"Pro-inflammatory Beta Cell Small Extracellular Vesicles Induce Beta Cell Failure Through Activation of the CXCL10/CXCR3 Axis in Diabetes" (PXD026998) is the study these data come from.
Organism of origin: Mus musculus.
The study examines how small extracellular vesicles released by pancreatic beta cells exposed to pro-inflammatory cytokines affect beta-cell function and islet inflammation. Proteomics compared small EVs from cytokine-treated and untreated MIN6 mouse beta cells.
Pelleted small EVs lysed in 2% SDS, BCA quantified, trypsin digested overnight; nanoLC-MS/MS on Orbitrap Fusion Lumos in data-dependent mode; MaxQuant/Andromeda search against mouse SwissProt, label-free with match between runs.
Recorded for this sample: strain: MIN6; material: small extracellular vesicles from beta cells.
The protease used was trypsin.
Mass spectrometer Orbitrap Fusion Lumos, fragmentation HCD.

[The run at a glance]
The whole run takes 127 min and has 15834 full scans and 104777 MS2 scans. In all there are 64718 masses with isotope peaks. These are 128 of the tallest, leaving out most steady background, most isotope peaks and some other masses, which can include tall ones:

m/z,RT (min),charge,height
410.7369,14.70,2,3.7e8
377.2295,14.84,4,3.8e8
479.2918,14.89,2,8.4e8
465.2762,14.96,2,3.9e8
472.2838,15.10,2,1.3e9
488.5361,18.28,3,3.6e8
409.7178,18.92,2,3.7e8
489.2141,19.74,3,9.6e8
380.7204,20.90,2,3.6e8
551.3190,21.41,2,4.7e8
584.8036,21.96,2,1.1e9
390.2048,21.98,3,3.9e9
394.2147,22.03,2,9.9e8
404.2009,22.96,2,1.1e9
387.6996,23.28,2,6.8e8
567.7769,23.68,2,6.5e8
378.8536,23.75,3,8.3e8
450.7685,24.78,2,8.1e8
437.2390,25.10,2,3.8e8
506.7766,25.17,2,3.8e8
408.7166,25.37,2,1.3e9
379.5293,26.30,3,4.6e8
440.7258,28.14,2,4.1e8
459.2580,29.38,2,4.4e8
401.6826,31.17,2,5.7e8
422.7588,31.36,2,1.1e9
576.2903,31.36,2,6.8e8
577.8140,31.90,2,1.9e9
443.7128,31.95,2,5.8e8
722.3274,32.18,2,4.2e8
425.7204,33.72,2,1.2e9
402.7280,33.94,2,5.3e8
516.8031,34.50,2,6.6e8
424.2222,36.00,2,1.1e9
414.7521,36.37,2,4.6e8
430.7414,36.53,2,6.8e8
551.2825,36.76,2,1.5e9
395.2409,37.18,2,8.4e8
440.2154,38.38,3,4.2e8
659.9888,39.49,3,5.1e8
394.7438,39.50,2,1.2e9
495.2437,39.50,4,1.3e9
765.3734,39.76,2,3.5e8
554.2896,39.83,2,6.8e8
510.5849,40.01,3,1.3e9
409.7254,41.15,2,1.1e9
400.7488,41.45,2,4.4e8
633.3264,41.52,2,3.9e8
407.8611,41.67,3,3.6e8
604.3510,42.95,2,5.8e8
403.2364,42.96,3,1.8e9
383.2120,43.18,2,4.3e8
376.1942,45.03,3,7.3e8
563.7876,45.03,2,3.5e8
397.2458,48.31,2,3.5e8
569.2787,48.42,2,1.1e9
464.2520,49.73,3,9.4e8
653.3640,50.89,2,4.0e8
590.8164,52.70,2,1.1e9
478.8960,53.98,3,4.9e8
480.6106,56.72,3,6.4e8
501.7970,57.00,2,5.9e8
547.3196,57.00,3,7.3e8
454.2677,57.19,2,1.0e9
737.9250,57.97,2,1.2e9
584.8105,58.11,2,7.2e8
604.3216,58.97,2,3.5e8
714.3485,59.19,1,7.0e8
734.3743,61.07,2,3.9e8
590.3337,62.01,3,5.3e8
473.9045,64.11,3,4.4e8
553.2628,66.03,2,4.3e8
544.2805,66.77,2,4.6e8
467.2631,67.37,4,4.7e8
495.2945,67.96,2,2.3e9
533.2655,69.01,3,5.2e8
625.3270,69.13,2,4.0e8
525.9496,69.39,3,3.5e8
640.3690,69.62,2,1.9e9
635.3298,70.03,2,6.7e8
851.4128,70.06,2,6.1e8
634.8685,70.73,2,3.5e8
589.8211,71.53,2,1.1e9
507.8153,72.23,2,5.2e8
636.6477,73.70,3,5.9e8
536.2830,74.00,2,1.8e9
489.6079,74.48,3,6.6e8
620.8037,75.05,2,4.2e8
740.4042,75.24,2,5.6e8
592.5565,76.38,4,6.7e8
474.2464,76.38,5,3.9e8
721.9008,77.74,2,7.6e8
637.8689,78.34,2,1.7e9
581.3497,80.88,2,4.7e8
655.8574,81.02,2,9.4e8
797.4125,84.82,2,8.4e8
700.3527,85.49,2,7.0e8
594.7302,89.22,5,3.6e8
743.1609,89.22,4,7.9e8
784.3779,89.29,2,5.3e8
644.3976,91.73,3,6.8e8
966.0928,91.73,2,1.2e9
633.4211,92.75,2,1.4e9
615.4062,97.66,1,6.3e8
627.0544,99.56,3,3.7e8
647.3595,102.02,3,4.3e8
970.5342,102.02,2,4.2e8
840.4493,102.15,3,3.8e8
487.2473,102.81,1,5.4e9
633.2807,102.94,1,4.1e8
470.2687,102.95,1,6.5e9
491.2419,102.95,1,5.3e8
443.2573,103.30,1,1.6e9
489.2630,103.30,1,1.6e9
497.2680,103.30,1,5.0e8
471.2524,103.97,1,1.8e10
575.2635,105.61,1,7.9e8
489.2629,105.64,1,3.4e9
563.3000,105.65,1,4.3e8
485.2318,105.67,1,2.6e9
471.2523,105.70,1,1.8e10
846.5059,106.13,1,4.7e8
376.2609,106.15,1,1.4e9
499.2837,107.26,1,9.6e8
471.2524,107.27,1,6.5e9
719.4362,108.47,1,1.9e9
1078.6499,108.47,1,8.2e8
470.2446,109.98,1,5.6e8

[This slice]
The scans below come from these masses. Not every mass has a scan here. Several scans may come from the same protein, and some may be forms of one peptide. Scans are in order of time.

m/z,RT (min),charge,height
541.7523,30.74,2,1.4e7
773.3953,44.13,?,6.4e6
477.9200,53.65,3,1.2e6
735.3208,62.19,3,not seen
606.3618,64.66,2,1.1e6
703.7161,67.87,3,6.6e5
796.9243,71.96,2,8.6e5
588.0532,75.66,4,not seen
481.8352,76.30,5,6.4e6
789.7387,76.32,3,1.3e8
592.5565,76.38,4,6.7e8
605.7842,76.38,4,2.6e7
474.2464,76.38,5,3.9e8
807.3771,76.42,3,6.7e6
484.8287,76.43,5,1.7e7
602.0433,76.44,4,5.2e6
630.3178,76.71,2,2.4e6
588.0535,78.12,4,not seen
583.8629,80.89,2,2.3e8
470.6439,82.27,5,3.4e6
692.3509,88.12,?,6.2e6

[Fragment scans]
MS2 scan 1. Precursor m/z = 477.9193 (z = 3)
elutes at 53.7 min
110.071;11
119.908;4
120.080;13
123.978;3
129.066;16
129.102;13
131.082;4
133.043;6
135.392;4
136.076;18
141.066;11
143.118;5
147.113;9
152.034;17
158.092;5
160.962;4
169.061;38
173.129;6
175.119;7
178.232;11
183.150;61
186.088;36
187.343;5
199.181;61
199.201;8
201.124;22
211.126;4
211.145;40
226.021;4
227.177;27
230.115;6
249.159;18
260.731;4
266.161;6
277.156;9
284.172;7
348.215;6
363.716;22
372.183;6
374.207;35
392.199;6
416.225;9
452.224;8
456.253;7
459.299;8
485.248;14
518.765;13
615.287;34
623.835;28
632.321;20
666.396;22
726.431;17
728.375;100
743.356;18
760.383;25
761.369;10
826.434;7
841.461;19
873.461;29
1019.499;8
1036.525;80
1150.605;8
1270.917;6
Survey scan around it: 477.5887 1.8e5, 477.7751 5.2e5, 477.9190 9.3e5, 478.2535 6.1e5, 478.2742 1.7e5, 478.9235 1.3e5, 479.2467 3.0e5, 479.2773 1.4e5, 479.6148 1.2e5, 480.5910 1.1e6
Ranked matches:
- GQPIYIQFSNHK | 0.99
Source protein: Polypyrimidine tract-binding protein 1 (Ptbp1, P17225)
Annotation: 147.11 = y1, 284.17 = y2, 485.25 = y4, 632.32 = y5, 760.38 = y6, 873.46 = y7, 1036.53 = y8, 518.77 = y8²⁺, 623.84 = y10²⁺, 416.23 = y10³⁺, 186.09 = b2, 129.10 = y1-H2O, 266.16 = y2-H2O, 615.29 = y5-NH3, 743.36 = y6-NH3, 372.18 = y6-NH3²⁺, 1019.50 = y8-NH3, 169.06 = b2-NH3, 158.09 = a2, 374.21 = internal PIY, 110.07 = immonium H, 120.08 = immonium F, 136.08 = immonium Y

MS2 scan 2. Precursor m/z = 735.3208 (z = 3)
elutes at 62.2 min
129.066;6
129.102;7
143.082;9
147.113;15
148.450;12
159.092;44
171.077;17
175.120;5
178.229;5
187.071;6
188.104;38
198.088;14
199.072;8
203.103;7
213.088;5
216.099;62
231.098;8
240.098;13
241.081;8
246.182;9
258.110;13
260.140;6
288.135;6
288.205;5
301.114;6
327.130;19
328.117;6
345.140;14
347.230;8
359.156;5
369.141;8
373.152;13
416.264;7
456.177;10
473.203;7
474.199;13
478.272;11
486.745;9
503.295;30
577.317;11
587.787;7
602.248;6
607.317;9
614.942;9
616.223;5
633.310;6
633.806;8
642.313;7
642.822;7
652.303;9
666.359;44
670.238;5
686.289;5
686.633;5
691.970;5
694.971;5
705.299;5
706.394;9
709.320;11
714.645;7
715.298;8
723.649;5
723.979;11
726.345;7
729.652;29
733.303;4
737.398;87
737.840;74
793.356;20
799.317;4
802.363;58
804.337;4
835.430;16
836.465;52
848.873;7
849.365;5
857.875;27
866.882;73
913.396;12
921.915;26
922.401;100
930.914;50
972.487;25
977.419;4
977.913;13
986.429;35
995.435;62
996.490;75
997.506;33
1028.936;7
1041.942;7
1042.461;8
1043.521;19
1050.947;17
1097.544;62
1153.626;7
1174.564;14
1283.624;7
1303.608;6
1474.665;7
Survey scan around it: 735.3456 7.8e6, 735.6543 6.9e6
Ranked matches: unassigned
Some peaks fit a peptide that may have been co-isolated: GEWTC(+57.02)VAYSQLR, 2+, precursor 735.35. Ions: 175.12 = y1, 187.07 = b2, 288.21 = y2, 373.15 = b3, 416.26 = y3, 474.20 = b4, 503.30 = y4, 666.36 = y5, 733.30 = b6, 737.40 = y6, 804.34 = b7, 836.47 = y7, 996.49 = y8, 1097.54 = y9, 1283.62 = y10

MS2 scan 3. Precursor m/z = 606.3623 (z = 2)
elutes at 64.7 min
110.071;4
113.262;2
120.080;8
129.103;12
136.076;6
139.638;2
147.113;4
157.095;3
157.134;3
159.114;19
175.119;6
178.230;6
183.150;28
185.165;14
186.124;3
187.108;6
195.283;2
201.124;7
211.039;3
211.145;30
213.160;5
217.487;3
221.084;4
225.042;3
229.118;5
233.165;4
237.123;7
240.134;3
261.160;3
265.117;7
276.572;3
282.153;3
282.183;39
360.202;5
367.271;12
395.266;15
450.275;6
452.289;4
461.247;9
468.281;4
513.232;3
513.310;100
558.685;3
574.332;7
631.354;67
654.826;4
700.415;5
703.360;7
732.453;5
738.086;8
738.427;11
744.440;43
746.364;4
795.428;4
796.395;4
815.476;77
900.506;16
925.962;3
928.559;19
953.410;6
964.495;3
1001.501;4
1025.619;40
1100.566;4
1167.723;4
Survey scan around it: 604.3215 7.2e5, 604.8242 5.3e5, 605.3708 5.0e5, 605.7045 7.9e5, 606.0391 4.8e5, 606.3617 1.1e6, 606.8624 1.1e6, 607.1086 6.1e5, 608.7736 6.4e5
Ranked matches:
- SVPLAIGLTGQR | 0.99
Source protein: RNA-binding protein 39 (Rbm39, Q8VH51)
Annotation: 175.12 = y1, 360.20 = y3, 461.25 = y4, 574.33 = y5, 631.35 = y6, 744.44 = y7, 815.48 = y8, 928.56 = y9, 1025.62 = y10, 513.31 = y10²⁺, 187.11 = b2, 468.28 = b5, 450.28 = b5-H2O, 159.11 = a2, 183.15 = internal PL-CO, 211.15 = internal PL, 282.18 = internal PLA, 395.27 = internal PLAI, 452.29 = internal PLAIG

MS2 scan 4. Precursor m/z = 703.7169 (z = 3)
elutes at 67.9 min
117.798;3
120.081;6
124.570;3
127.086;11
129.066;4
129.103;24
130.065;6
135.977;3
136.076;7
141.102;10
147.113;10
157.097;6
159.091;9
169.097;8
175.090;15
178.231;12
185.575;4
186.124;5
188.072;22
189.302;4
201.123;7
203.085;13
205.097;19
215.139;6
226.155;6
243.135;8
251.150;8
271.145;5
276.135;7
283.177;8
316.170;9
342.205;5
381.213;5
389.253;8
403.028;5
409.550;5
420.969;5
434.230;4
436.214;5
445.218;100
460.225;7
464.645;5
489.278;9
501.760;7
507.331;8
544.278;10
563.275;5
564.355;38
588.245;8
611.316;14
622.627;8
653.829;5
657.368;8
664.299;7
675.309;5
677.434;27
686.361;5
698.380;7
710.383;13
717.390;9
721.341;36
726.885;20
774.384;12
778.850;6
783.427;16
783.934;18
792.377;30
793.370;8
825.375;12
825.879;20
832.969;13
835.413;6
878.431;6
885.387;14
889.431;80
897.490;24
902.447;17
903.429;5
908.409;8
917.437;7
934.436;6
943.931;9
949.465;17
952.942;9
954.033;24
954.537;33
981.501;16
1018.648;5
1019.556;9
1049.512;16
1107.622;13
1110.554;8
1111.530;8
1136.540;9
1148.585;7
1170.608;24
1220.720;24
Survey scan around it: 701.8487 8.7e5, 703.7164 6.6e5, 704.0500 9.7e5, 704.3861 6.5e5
Ranked matches:
- AMLEVLGPKPALPAGTEDTAK | 0.99
Annotation: 147.11 = y1, 434.23 = y4, 563.28 = y5, 721.34 = y7, 792.38 = y8, 889.43 = y9, 501.76 = y10²⁺, 1170.61 = y12, 698.38 = y14²⁺, 726.89 = y15²⁺, 783.43 = y16²⁺, 832.97 = y17²⁺, 897.49 = y18²⁺, 954.03 = y19²⁺, 1019.56 = y20²⁺, 203.09 = b2, 316.17 = b3, 445.22 = b4, 544.28 = b5, 657.37 = b6, 1107.62 = b11, 1220.72 = b12, 129.10 = y1-H2O, 201.12 = y2-NH3, 436.21 = y9-H2O²⁺, 175.09 = a2, 129.07 = internal AG, 141.10 = internal PA-CO, 169.10 = internal PA, 215.14 = internal LE-CO, 226.16 = internal PK, 243.14 = internal LE, 283.18 = internal GPK, 342.21 = internal LEV, 507.33 = internal PKPAL, 783.93 = y16²⁺ 13C, 954.54 = y19²⁺ 13C

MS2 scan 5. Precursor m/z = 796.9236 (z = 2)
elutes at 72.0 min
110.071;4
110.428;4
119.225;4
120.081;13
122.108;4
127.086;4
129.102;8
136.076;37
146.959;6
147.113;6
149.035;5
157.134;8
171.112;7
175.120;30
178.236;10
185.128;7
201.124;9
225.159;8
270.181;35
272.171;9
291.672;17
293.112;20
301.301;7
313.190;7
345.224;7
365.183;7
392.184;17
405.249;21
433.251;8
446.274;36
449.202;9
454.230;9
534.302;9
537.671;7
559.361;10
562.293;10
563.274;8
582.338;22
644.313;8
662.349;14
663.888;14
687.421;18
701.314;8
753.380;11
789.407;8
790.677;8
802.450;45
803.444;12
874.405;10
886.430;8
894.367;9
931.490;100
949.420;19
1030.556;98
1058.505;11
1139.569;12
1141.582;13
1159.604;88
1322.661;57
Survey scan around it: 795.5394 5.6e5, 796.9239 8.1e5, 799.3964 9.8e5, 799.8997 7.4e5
Ranked matches:
- LGVYEVEDQITAVR at M+1 | 0.98
Annotation: 175.12 = y1, 345.22 = y3, 446.27 = y4, 559.36 = y5, 687.42 = y6, 802.45 = y7, 931.49 = y8, 1030.56 = y9, 1159.60 = y10, 1322.66 = y11, 171.11 = b2, 270.18 = b3, 433.25 = b4, 562.29 = b5, 1141.58 = y10-H2O, 405.25 = a4, 293.11 = internal YE, 392.18 = internal VYE, 449.20 = internal GVYE, 136.08 = immonium Y

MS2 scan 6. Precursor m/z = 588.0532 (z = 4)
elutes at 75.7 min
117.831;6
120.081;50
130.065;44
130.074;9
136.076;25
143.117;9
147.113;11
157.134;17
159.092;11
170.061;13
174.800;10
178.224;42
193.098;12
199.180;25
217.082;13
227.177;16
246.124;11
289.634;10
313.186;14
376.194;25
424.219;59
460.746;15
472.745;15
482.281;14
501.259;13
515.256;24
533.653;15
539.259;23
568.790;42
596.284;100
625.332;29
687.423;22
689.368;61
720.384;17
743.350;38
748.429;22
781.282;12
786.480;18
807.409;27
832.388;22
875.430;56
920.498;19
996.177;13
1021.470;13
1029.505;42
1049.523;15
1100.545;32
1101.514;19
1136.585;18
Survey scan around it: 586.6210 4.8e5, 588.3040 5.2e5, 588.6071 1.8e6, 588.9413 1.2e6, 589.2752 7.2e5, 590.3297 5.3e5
Ranked matches:
- AVEHLD(-18.01)DLPGALSELSDLHAHK | 0.15
- AVEHLDD(-18.01)LPGALSELSDLHAHK | 0.15
- AVE(-18.01)HLDDLPGALSELSDLHAHK | 0.10
Same sequence; the site is what is uncertain.
Annotation for the leading candidate: 147.11 = y1, 720.38 = y6, 807.41 = y7, 920.50 = y8, 460.75 = y8²⁺, 1049.52 = y9, 1136.59 = y10, 568.79 = y10²⁺, 625.33 = y11²⁺, 689.37 = y13²⁺, 875.43 = b8, 1029.51 = b10, 515.26 = b10²⁺, 1100.55 = b11, 143.12 = a2

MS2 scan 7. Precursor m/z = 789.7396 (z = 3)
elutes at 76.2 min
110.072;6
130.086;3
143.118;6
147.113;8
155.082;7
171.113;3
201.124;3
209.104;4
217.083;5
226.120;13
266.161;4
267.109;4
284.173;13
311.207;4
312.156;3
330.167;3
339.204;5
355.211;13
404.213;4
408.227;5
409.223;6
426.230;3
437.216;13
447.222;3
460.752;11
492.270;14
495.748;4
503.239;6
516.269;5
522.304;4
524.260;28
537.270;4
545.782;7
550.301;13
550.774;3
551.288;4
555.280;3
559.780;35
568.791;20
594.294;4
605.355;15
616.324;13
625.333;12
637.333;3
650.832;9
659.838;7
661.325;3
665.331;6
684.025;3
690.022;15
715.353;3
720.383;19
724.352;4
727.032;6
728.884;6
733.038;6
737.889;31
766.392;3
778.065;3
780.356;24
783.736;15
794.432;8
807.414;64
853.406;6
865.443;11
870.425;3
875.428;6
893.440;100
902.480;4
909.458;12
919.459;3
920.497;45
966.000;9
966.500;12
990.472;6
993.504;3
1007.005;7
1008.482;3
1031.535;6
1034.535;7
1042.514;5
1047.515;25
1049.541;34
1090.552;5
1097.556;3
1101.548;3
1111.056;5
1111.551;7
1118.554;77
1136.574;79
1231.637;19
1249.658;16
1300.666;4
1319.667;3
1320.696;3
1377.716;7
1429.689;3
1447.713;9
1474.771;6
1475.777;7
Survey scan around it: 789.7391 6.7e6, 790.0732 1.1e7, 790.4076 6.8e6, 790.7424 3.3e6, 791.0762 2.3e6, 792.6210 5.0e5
Ranked matches:
- AVEHLDDLPGALSELSDLHAHK | 0.99
Annotation: 147.11 = y1, 284.17 = y2, 355.21 = y3, 492.27 = y4, 605.36 = y5, 720.38 = y6, 807.41 = y7, 404.21 = y7²⁺, 920.50 = y8, 460.75 = y8²⁺, 1049.54 = y9, 1136.57 = y10, 568.79 = y10²⁺, 1249.66 = y11, 625.33 = y11²⁺, 1320.70 = y12, 1377.72 = y13, 1474.77 = y14, 737.89 = y14²⁺, 794.43 = y15²⁺, 909.46 = y17²⁺, 966.00 = y18²⁺, 1034.54 = y19²⁺, 690.02 = y19³⁺, 733.04 = y20³⁺, 171.11 = b2, 437.22 = b4, 550.30 = b5, 665.33 = b6, 780.36 = b7, 893.44 = b8, 447.22 = b8²⁺, 495.75 = b9²⁺, 1047.52 = b10, 524.26 = b10²⁺, 1118.55 = b11, 559.78 = b11²⁺, 1231.64 = b12, 616.32 = b12²⁺, 659.84 = b13²⁺, 1447.71 = b14, 1007.01 = b19²⁺, 1042.51 = b20²⁺, 1111.06 = b21²⁺, 130.09 = y1-NH3, 266.16 = y2-H2O, 902.48 = y8-H2O, 1031.54 = y9-H2O, 516.27 = y9-H2O²⁺, 728.88 = y14-H2O²⁺, 875.43 = b8-H2O, 550.77 = b11-H2O²⁺, 1300.67 = b13-H2O, 650.83 = b13-H2O²⁺, 1429.69 = b14-H2O, 715.35 = b14-H2O²⁺, 143.12 = a2, 409.22 = a4, 522.30 = a5, 637.33 = a6, 865.44 = a8, 1090.55 = a11, 783.74 = prec-H2O³⁺, 155.08 = internal PG, 201.12 = internal LS, 209.10 = internal HA, 217.08 = internal SE, 226.12 = internal PGA, 267.11 = internal EH, 312.16 = internal LSE-H2O, 330.17 = internal LSE, 339.20 = internal LPGA, 555.28 = internal PGALSE, 110.07 = immonium H, 966.50 = y18²⁺ 13C, 1111.55 = b21²⁺ 13C, 1475.78 = y14 13C

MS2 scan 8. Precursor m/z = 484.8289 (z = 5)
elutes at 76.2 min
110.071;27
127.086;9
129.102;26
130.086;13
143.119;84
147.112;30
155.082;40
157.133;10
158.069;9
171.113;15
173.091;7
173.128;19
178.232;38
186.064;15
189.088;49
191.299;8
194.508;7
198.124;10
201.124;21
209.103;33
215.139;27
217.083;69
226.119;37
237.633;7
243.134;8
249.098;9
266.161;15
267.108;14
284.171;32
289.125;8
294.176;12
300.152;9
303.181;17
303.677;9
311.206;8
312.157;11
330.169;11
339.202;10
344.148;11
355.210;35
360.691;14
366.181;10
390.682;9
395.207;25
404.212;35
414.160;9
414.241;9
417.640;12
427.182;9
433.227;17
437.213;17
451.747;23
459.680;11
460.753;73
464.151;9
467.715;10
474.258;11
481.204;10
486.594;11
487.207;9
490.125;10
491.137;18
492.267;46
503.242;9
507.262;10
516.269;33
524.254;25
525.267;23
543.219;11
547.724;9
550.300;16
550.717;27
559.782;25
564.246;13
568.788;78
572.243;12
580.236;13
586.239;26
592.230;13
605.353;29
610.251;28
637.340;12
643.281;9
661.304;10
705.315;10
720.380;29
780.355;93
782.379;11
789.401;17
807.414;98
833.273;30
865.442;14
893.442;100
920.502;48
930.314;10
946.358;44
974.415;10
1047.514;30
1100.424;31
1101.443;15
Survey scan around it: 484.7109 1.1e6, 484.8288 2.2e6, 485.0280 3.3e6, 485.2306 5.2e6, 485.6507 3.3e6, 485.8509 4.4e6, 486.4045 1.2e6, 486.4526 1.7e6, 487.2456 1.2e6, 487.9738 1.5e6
Relative to scan 7, the neutral mass is about 52.91 Da heavier. Recurring here: scan 7's y4, y5, y6, y7, y7²⁺, y8, y8²⁺ and y10²⁺. Shifted by that mass, divided by the ion's charge: that scan's b7 to 833.27, b8 to 946.36, b10 to 1100.42, b10²⁺ to 550.72, b11²⁺ to 586.24.
Ranked matches:
- AVEHLDDLPGALSELSDLHAHK plus an iron(III) ion in place of three protons (+52.911 Da), site not determined | 0.90
Annotation: 147.11 = y1, 284.17 = y2, 355.21 = y3, 492.27 = y4, 605.35 = y5, 303.18 = y5²⁺, 720.38 = y6, 360.69 = y6²⁺, 807.41 = y7, 404.21 = y7²⁺, 920.50 = y8, 460.75 = y8²⁺, 525.27 = y9²⁺, 568.79 = y10²⁺, 171.11 = b2, 300.15 = b3, 437.21 = b4, 550.30 = b5, 833.27 = b7, 946.36 = b8, 1100.42 = b10, 550.72 = b10²⁺, 586.24 = b11²⁺, 129.10 = y1-H2O, 130.09 = y1-NH3, 266.16 = y2-H2O, 474.26 = y4-H2O, 789.40 = y7-H2O, 395.21 = y7-H2O²⁺, 451.75 = y8-H2O²⁺, 516.27 = y9-H2O²⁺, 559.78 = y10-H2O²⁺, 143.12 = a2, 127.09 = internal PG-CO, 155.08 = internal PG, 173.13 = internal LS-CO, 189.09 = internal SE-CO, 201.12 = internal LS, 209.10 = internal HA, 215.14 = internal EL-CO, 217.08 = internal SE, 226.12 = internal PGA, 243.13 = internal EL, 249.10 = internal EH-H2O, 267.11 = internal EH, 312.16 = internal LSE-H2O, 330.17 = internal LSE, 339.20 = internal LPGA, 366.18 = internal VEH, 110.07 = immonium H

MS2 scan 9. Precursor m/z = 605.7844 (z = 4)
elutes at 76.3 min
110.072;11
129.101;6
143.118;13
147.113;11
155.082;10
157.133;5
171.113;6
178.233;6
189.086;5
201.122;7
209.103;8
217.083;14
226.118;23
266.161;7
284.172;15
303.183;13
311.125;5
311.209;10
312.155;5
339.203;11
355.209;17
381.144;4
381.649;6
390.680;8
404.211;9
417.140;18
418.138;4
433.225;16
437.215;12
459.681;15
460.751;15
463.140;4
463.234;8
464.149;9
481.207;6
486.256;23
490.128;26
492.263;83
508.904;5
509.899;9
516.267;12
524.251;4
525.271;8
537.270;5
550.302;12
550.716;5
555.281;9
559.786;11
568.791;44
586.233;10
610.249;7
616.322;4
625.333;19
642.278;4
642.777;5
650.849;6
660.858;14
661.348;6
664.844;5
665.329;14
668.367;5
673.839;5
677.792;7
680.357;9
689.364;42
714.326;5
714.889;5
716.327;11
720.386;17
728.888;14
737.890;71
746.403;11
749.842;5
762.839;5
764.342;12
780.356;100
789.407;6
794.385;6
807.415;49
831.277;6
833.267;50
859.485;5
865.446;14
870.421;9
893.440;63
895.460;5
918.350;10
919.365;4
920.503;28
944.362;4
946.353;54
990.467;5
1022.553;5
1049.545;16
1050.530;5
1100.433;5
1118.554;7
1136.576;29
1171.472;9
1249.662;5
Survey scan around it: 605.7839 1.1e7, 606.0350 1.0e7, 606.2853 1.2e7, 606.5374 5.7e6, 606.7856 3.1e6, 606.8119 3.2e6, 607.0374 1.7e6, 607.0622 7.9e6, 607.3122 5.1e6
The same neutral mass as scan 8, at another charge and at about the same time. A modification may sit on another residue here, which would move the fragments between the two sites. Recurring here: scan 8's y5²⁺, y6, y7, y7²⁺, y8, y8²⁺, y9²⁺ and y10²⁺.
Ranked matches:
- AVEHLDDLPGALSELSDLHAHK + an iron(III) ion in place of three protons (+52.911 Da) (site open) | 0.90
Annotation: 147.11 = y1, 284.17 = y2, 355.21 = y3, 492.26 = y4, 303.18 = y5²⁺, 720.39 = y6, 807.42 = y7, 404.21 = y7²⁺, 920.50 = y8, 460.75 = y8²⁺, 1049.55 = y9, 525.27 = y9²⁺, 1136.58 = y10, 568.79 = y10²⁺, 1249.66 = y11, 625.33 = y11²⁺, 660.86 = y12²⁺, 689.36 = y13²⁺, 737.89 = y14²⁺, 171.11 = b2, 437.22 = b4, 550.30 = b5, 665.33 = b6, 833.27 = b7, 417.14 = b7²⁺, 946.35 = b8, 1100.43 = b10, 550.72 = b10²⁺, 1171.47 = b11, 586.23 = b11²⁺, 642.78 = b12²⁺, 129.10 = y1-H2O, 266.16 = y2-H2O, 789.41 = y7-H2O, 516.27 = y9-H2O²⁺, 1118.55 = y10-H2O, 559.79 = y10-H2O²⁺, 616.32 = y11-H2O²⁺, 680.36 = y13-H2O²⁺, 728.89 = y14-H2O²⁺, 143.12 = a2, 155.08 = internal PG, 189.09 = internal SE-CO, 209.10 = internal HA, 217.08 = internal SE, 226.12 = internal PGA, 339.20 = internal LPGA, 555.28 = internal PGALSE, 110.07 = immonium H

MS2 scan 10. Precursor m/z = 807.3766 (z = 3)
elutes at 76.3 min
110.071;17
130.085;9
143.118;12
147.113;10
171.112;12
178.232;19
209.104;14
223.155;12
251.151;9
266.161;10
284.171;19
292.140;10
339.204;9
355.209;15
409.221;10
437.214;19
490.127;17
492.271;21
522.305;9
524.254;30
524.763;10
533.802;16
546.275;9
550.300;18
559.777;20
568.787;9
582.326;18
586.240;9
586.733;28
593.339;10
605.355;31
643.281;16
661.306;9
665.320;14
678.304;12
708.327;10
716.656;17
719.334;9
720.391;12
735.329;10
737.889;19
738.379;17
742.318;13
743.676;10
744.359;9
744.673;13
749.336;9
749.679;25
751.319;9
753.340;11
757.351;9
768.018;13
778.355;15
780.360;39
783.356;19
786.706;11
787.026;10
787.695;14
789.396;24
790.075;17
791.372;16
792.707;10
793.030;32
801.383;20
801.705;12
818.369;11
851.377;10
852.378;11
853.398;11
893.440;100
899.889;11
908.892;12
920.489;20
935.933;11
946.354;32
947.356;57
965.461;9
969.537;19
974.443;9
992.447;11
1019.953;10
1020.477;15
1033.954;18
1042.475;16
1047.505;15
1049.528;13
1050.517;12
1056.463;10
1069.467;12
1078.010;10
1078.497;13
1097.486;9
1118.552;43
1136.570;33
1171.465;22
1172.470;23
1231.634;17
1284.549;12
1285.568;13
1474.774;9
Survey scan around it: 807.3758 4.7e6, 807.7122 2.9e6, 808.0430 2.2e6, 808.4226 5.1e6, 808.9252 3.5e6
The same neutral mass as scan 8, in a different charge state and at about the same time. A modification may sit on another residue here, which would move the fragments between the two sites. Recurring here: that scan's y1, y2, y3, y4, y5, y6, y8 and y10²⁺.
Ranked matches:
- AVEHLDDLPGALSELSDLHAHK, carrying an iron(III) ion in place of three protons (+52.911 Da) at an undetermined site | 0.90
Annotation: 147.11 = y1, 284.17 = y2, 355.21 = y3, 492.27 = y4, 605.36 = y5, 720.39 = y6, 920.49 = y8, 1049.53 = y9, 1136.57 = y10, 568.79 = y10²⁺, 1474.77 = y14, 737.89 = y14²⁺, 992.45 = y18²⁺, 171.11 = b2, 437.21 = b4, 550.30 = b5, 665.32 = b6, 946.35 = b8, 1171.47 = b11, 586.24 = b11²⁺, 1284.55 = b12, 130.09 = y1-NH3, 266.16 = y2-H2O, 789.40 = y7-H2O, 1118.55 = y10-H2O, 559.78 = y10-H2O²⁺, 1231.63 = y11-H2O, 143.12 = a2, 409.22 = a4, 522.31 = a5, 801.38 = prec-H2O³⁺, 801.71 = prec-NH3³⁺, 339.20 = internal LPGA, 110.07 = immonium H, 1172.47 = b11 13C

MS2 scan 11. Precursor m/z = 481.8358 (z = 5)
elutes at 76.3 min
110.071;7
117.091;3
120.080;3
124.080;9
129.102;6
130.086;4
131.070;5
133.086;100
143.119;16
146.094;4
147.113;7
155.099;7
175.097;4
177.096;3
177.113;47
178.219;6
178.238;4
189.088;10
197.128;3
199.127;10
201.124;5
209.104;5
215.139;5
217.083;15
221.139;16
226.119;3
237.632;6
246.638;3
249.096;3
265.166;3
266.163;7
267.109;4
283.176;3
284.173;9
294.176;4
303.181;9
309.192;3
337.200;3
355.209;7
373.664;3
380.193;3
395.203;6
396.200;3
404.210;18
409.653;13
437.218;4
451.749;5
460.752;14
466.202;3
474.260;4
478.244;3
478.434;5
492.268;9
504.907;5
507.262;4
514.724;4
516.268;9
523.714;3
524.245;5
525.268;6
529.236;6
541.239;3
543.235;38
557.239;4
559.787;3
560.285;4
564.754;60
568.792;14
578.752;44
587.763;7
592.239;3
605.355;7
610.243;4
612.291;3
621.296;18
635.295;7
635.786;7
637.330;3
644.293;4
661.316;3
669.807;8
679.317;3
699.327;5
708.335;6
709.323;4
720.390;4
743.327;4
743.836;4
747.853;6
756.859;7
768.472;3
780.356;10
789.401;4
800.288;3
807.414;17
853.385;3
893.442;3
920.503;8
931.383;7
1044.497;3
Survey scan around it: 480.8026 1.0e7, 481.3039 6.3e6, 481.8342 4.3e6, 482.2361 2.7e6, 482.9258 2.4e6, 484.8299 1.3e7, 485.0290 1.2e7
Against scan 7, the neutral mass is about 37.95 Da heavier. Shared peaks include scan 7's y4, y5, y6, y7, y7²⁺, y8, y8²⁺ and y10²⁺. Moved by the same mass, divided by the ion's charge: scan 7's b8 to 931.38, b8²⁺ to 466.20, b9²⁺ to 514.72, b10²⁺ to 543.24, b11²⁺ to 578.75.
Ranked matches:
- AVEHLDDLPGALSELSDLHAHK plus a calcium ion in place of two protons (+37.947 Da), site not determined | 0.90
Annotation: 147.11 = y1, 284.17 = y2, 355.21 = y3, 492.27 = y4, 246.64 = y4²⁺, 605.36 = y5, 303.18 = y5²⁺, 720.39 = y6, 807.41 = y7, 404.21 = y7²⁺, 920.50 = y8, 460.75 = y8²⁺, 525.27 = y9²⁺, 568.79 = y10²⁺, 437.22 = b4, 409.65 = b7²⁺, 931.38 = b8, 466.20 = b8²⁺, 514.72 = b9²⁺, 543.24 = b10²⁺, 578.75 = b11²⁺, 635.30 = b12²⁺, 743.33 = b14²⁺, 129.10 = y1-H2O, 130.09 = y1-NH3, 266.16 = y2-H2O, 337.20 = y3-H2O, 474.26 = y4-H2O, 789.40 = y7-H2O, 395.20 = y7-H2O²⁺, 451.75 = y8-H2O²⁺, 516.27 = y9-H2O²⁺, 559.79 = y10-H2O²⁺, 1044.50 = y19-H2O²⁺, 800.29 = b7-H2O, 669.81 = b13-H2O²⁺, 143.12 = a2, 478.43 = prec-NH3⁵⁺, 226.12 = internal PGA, 380.19 = internal EHL, 110.07 = immonium H, 560.29 = y10-H2O²⁺ 13C

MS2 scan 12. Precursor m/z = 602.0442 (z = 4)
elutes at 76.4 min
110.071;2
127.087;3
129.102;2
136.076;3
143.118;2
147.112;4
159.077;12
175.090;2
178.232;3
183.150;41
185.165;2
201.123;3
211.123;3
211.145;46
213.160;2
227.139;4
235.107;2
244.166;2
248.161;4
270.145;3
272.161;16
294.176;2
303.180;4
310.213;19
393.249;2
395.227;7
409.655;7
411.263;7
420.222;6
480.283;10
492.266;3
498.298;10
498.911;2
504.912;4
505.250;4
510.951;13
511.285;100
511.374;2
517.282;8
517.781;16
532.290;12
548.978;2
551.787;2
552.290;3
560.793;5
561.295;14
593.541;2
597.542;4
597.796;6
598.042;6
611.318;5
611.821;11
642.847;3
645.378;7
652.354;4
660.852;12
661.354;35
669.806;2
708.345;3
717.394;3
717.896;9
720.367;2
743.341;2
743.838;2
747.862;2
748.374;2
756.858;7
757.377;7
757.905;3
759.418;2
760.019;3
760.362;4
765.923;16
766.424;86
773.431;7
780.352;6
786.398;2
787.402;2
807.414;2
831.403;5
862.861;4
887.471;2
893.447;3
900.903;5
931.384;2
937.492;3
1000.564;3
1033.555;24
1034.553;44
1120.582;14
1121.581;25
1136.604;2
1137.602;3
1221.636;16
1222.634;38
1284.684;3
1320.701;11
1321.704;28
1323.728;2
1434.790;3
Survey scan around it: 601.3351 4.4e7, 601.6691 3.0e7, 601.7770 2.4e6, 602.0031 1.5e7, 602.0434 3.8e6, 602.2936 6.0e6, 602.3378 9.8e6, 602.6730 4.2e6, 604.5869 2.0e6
Ranked matches: unassigned

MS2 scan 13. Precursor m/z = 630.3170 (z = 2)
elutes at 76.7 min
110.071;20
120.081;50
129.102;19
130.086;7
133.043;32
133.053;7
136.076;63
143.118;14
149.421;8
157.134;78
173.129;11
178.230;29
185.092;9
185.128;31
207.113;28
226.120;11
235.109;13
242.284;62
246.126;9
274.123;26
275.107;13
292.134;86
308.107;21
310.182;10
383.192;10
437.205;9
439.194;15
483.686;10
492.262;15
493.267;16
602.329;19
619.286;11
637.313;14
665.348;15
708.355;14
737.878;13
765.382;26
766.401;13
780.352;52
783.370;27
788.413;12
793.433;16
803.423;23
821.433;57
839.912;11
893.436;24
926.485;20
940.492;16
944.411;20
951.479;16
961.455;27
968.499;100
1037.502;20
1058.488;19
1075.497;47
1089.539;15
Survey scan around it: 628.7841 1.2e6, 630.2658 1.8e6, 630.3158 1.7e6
Ranked matches:
- AINGQHSLFC(+57.02)L | 0.99
Annotation: 292.13 = y2, 439.19 = y3, 961.46 = y8, 1075.50 = y9, 185.13 = b2, 708.36 = b7, 821.43 = b8, 968.50 = b9, 274.12 = y2-H2O, 944.41 = y8-NH3, 1058.49 = y9-NH3, 803.42 = b8-H2O, 951.48 = b9-NH3, 157.13 = a2, 793.43 = a8, 308.11 = internal FC(+57.02), 110.07 = immonium H, 120.08 = immonium F, 133.04 = immonium C(cam)

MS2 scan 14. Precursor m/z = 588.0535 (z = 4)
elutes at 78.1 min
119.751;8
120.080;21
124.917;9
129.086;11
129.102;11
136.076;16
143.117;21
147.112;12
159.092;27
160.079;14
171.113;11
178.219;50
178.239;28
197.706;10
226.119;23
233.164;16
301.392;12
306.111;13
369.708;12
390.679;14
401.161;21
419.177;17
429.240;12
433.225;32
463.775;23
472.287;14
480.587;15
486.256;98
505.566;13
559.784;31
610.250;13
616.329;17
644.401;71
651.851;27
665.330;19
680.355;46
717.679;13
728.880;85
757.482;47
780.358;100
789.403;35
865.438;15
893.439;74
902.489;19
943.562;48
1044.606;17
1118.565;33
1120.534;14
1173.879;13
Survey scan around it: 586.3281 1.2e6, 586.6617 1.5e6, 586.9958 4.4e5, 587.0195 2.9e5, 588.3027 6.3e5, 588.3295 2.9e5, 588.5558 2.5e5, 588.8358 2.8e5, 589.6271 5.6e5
Compared with scan 7, this peptide measures about 18.01 Da lighter. Recurring here: that scan's b2, b6, b7, b8, b11, b11²⁺, b12²⁺ and y1. Moved by the same mass, divided by the ion's charge: that scan's y7 to 789.40, y8 to 902.49, y14²⁺ to 728.88.
Ranked matches:
- AVEHLDDLPGALSELSD(-18.01)LHAHK | 0.50
- AVEHLDDLPGALSELS(-18.01)DLHAHK | 0.35
Same sequence; the site is what is uncertain.
Annotation for the leading candidate: 147.11 = y1, 789.40 = y7, 902.49 = y8, 651.85 = y12²⁺, 680.36 = y13²⁺, 728.88 = y14²⁺, 486.26 = y14³⁺, 171.11 = b2, 665.33 = b6, 780.36 = b7, 390.68 = b7²⁺, 893.44 = b8, 1118.57 = b11, 559.78 = b11²⁺, 616.33 = b12²⁺, 129.10 = y1-H2O, 143.12 = a2, 226.12 = internal PGA

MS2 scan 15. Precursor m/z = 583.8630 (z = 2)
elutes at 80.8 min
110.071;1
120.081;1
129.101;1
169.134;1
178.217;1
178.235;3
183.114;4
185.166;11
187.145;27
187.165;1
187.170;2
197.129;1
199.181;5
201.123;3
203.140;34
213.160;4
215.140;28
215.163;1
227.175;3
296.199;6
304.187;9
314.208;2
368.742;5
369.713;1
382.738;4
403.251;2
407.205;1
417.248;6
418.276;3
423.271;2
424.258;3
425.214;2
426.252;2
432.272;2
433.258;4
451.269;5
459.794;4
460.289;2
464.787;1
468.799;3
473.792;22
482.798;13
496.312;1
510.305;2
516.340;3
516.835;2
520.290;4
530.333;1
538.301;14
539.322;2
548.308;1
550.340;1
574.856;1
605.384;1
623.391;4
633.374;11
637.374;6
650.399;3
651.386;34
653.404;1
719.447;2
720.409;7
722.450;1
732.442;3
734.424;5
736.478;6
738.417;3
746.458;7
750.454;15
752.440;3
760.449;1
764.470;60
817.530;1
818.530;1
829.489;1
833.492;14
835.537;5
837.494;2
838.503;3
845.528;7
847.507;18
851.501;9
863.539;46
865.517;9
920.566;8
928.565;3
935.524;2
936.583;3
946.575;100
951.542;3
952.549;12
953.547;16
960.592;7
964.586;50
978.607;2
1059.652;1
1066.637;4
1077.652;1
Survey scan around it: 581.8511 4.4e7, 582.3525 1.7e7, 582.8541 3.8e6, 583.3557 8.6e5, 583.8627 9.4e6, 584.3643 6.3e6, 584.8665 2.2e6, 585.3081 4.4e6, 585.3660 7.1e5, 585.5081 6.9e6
Ranked matches:
- LLSHSLLVTLA | 0.99
Annotation: 203.14 = y2, 304.19 = y3, 403.25 = y4, 516.34 = y5, 227.18 = b2, 314.21 = b3, 451.27 = b4, 538.30 = b5, 651.39 = b6, 764.47 = b7, 382.74 = b7²⁺, 863.54 = b8, 432.27 = b8²⁺, 964.59 = b9, 482.80 = b9²⁺, 296.20 = b3-H2O, 433.26 = b4-H2O, 520.29 = b5-H2O, 633.37 = b6-H2O, 746.46 = b7-H2O, 845.53 = b8-H2O, 423.27 = b8-H2O²⁺, 946.58 = b9-H2O, 473.79 = b9-H2O²⁺, 1059.65 = b10-H2O, 530.33 = b10-H2O²⁺, 199.18 = a2, 510.31 = a5, 623.39 = a6, 736.48 = a7, 835.54 = a8, 574.86 = prec-H2O²⁺, 183.11 = internal LS-H2O, 185.17 = internal LV-CO, 187.15 = internal TL-CO, 197.13 = internal TL-H2O, 201.12 = internal LS, 213.16 = internal LV, 215.14 = internal TL, 425.21 = internal LSHS, 110.07 = immonium H

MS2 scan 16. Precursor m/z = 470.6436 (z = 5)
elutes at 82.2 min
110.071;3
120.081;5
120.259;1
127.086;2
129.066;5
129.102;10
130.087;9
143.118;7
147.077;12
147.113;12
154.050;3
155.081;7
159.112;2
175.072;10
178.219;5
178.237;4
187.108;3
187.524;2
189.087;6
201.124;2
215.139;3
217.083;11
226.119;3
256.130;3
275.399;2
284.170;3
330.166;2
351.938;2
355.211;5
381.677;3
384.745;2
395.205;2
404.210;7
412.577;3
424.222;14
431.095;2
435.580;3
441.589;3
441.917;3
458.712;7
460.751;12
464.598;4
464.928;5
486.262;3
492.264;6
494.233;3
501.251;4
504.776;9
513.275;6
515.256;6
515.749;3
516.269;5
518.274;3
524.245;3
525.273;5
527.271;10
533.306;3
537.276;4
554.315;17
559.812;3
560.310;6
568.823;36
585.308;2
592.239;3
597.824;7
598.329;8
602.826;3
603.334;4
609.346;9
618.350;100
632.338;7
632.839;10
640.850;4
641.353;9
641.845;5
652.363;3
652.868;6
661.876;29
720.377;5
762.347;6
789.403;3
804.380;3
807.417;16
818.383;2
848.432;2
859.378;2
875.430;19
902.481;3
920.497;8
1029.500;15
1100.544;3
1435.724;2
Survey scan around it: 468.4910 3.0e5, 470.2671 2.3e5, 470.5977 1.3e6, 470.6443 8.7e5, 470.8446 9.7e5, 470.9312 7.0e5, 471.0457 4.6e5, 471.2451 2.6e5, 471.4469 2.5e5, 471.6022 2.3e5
Ranked matches:
- AVEHLD(-18.01)DLPGALSELSDLHAHK | 0.30
- AVEHLDD(-18.01)LPGALSELSDLHAHK | 0.30
- AVE(-18.01)HLDDLPGALSELSDLHAHK | 0.25
Same sequence; the site is what is uncertain.
Annotation for the leading candidate: 147.11 = y1, 284.17 = y2, 355.21 = y3, 492.26 = y4, 720.38 = y6, 807.42 = y7, 404.21 = y7²⁺, 920.50 = y8, 460.75 = y8²⁺, 525.27 = y9²⁺, 762.35 = b7, 381.68 = b7²⁺, 875.43 = b8, 1029.50 = b10, 515.26 = b10²⁺, 1100.54 = b11, 129.10 = y1-H2O, 130.09 = y1-NH3, 789.40 = y7-H2O, 395.21 = y7-H2O²⁺, 902.48 = y8-H2O, 516.27 = y9-H2O²⁺, 143.12 = a2, 226.12 = internal PGA, 330.17 = internal LSE, 110.07 = immonium H

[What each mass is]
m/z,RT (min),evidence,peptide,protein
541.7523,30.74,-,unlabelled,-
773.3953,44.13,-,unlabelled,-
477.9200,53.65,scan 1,GQPIYIQFSNHK,Ptbp1
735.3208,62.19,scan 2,unlabelled,-
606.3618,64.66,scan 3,SVPLAIGLTGQR,Rbm39
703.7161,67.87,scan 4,AMLEVLGPKPALPAGTEDTAK,-
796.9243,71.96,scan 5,LGVYEVEDQITAVR at M+1,-
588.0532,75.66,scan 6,AVEHLD(-18.01)DLPGALSELSDLHAHK (only a guess),-
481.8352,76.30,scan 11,"AVEHLDDLPGALSELSDLHAHK and a calcium ion in place of two protons (+37.947 Da), position not fixed by the fragments",-
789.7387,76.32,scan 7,AVEHLDDLPGALSELSDLHAHK,-
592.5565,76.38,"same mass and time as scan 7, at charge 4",AVEHLDDLPGALSELSDLHAHK,-
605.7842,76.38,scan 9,"AVEHLDDLPGALSELSDLHAHK, carrying an iron(III) ion in place of three protons (+52.911 Da) at an undetermined site",-
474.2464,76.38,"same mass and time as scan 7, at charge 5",AVEHLDDLPGALSELSDLHAHK,-
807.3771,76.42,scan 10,AVEHLDDLPGALSELSDLHAHK with an iron(III) ion in place of three protons (+52.911 Da) (unlocalised),-
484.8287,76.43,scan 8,AVEHLDDLPGALSELSDLHAHK with an iron(III) ion in place of three protons (+52.911 Da); the site is not settled,-
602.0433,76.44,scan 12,unlabelled,-
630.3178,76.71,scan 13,AINGQHSLFC(+57.02)L,-
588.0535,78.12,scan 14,AVEHLDDLPGALSELSD(-18.01)LHAHK (site uncertain),-
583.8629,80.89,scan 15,LLSHSLLVTLA,-
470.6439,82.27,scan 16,AVEHLD(-18.01)DLPGALSELSDLHAHK (site uncertain),-
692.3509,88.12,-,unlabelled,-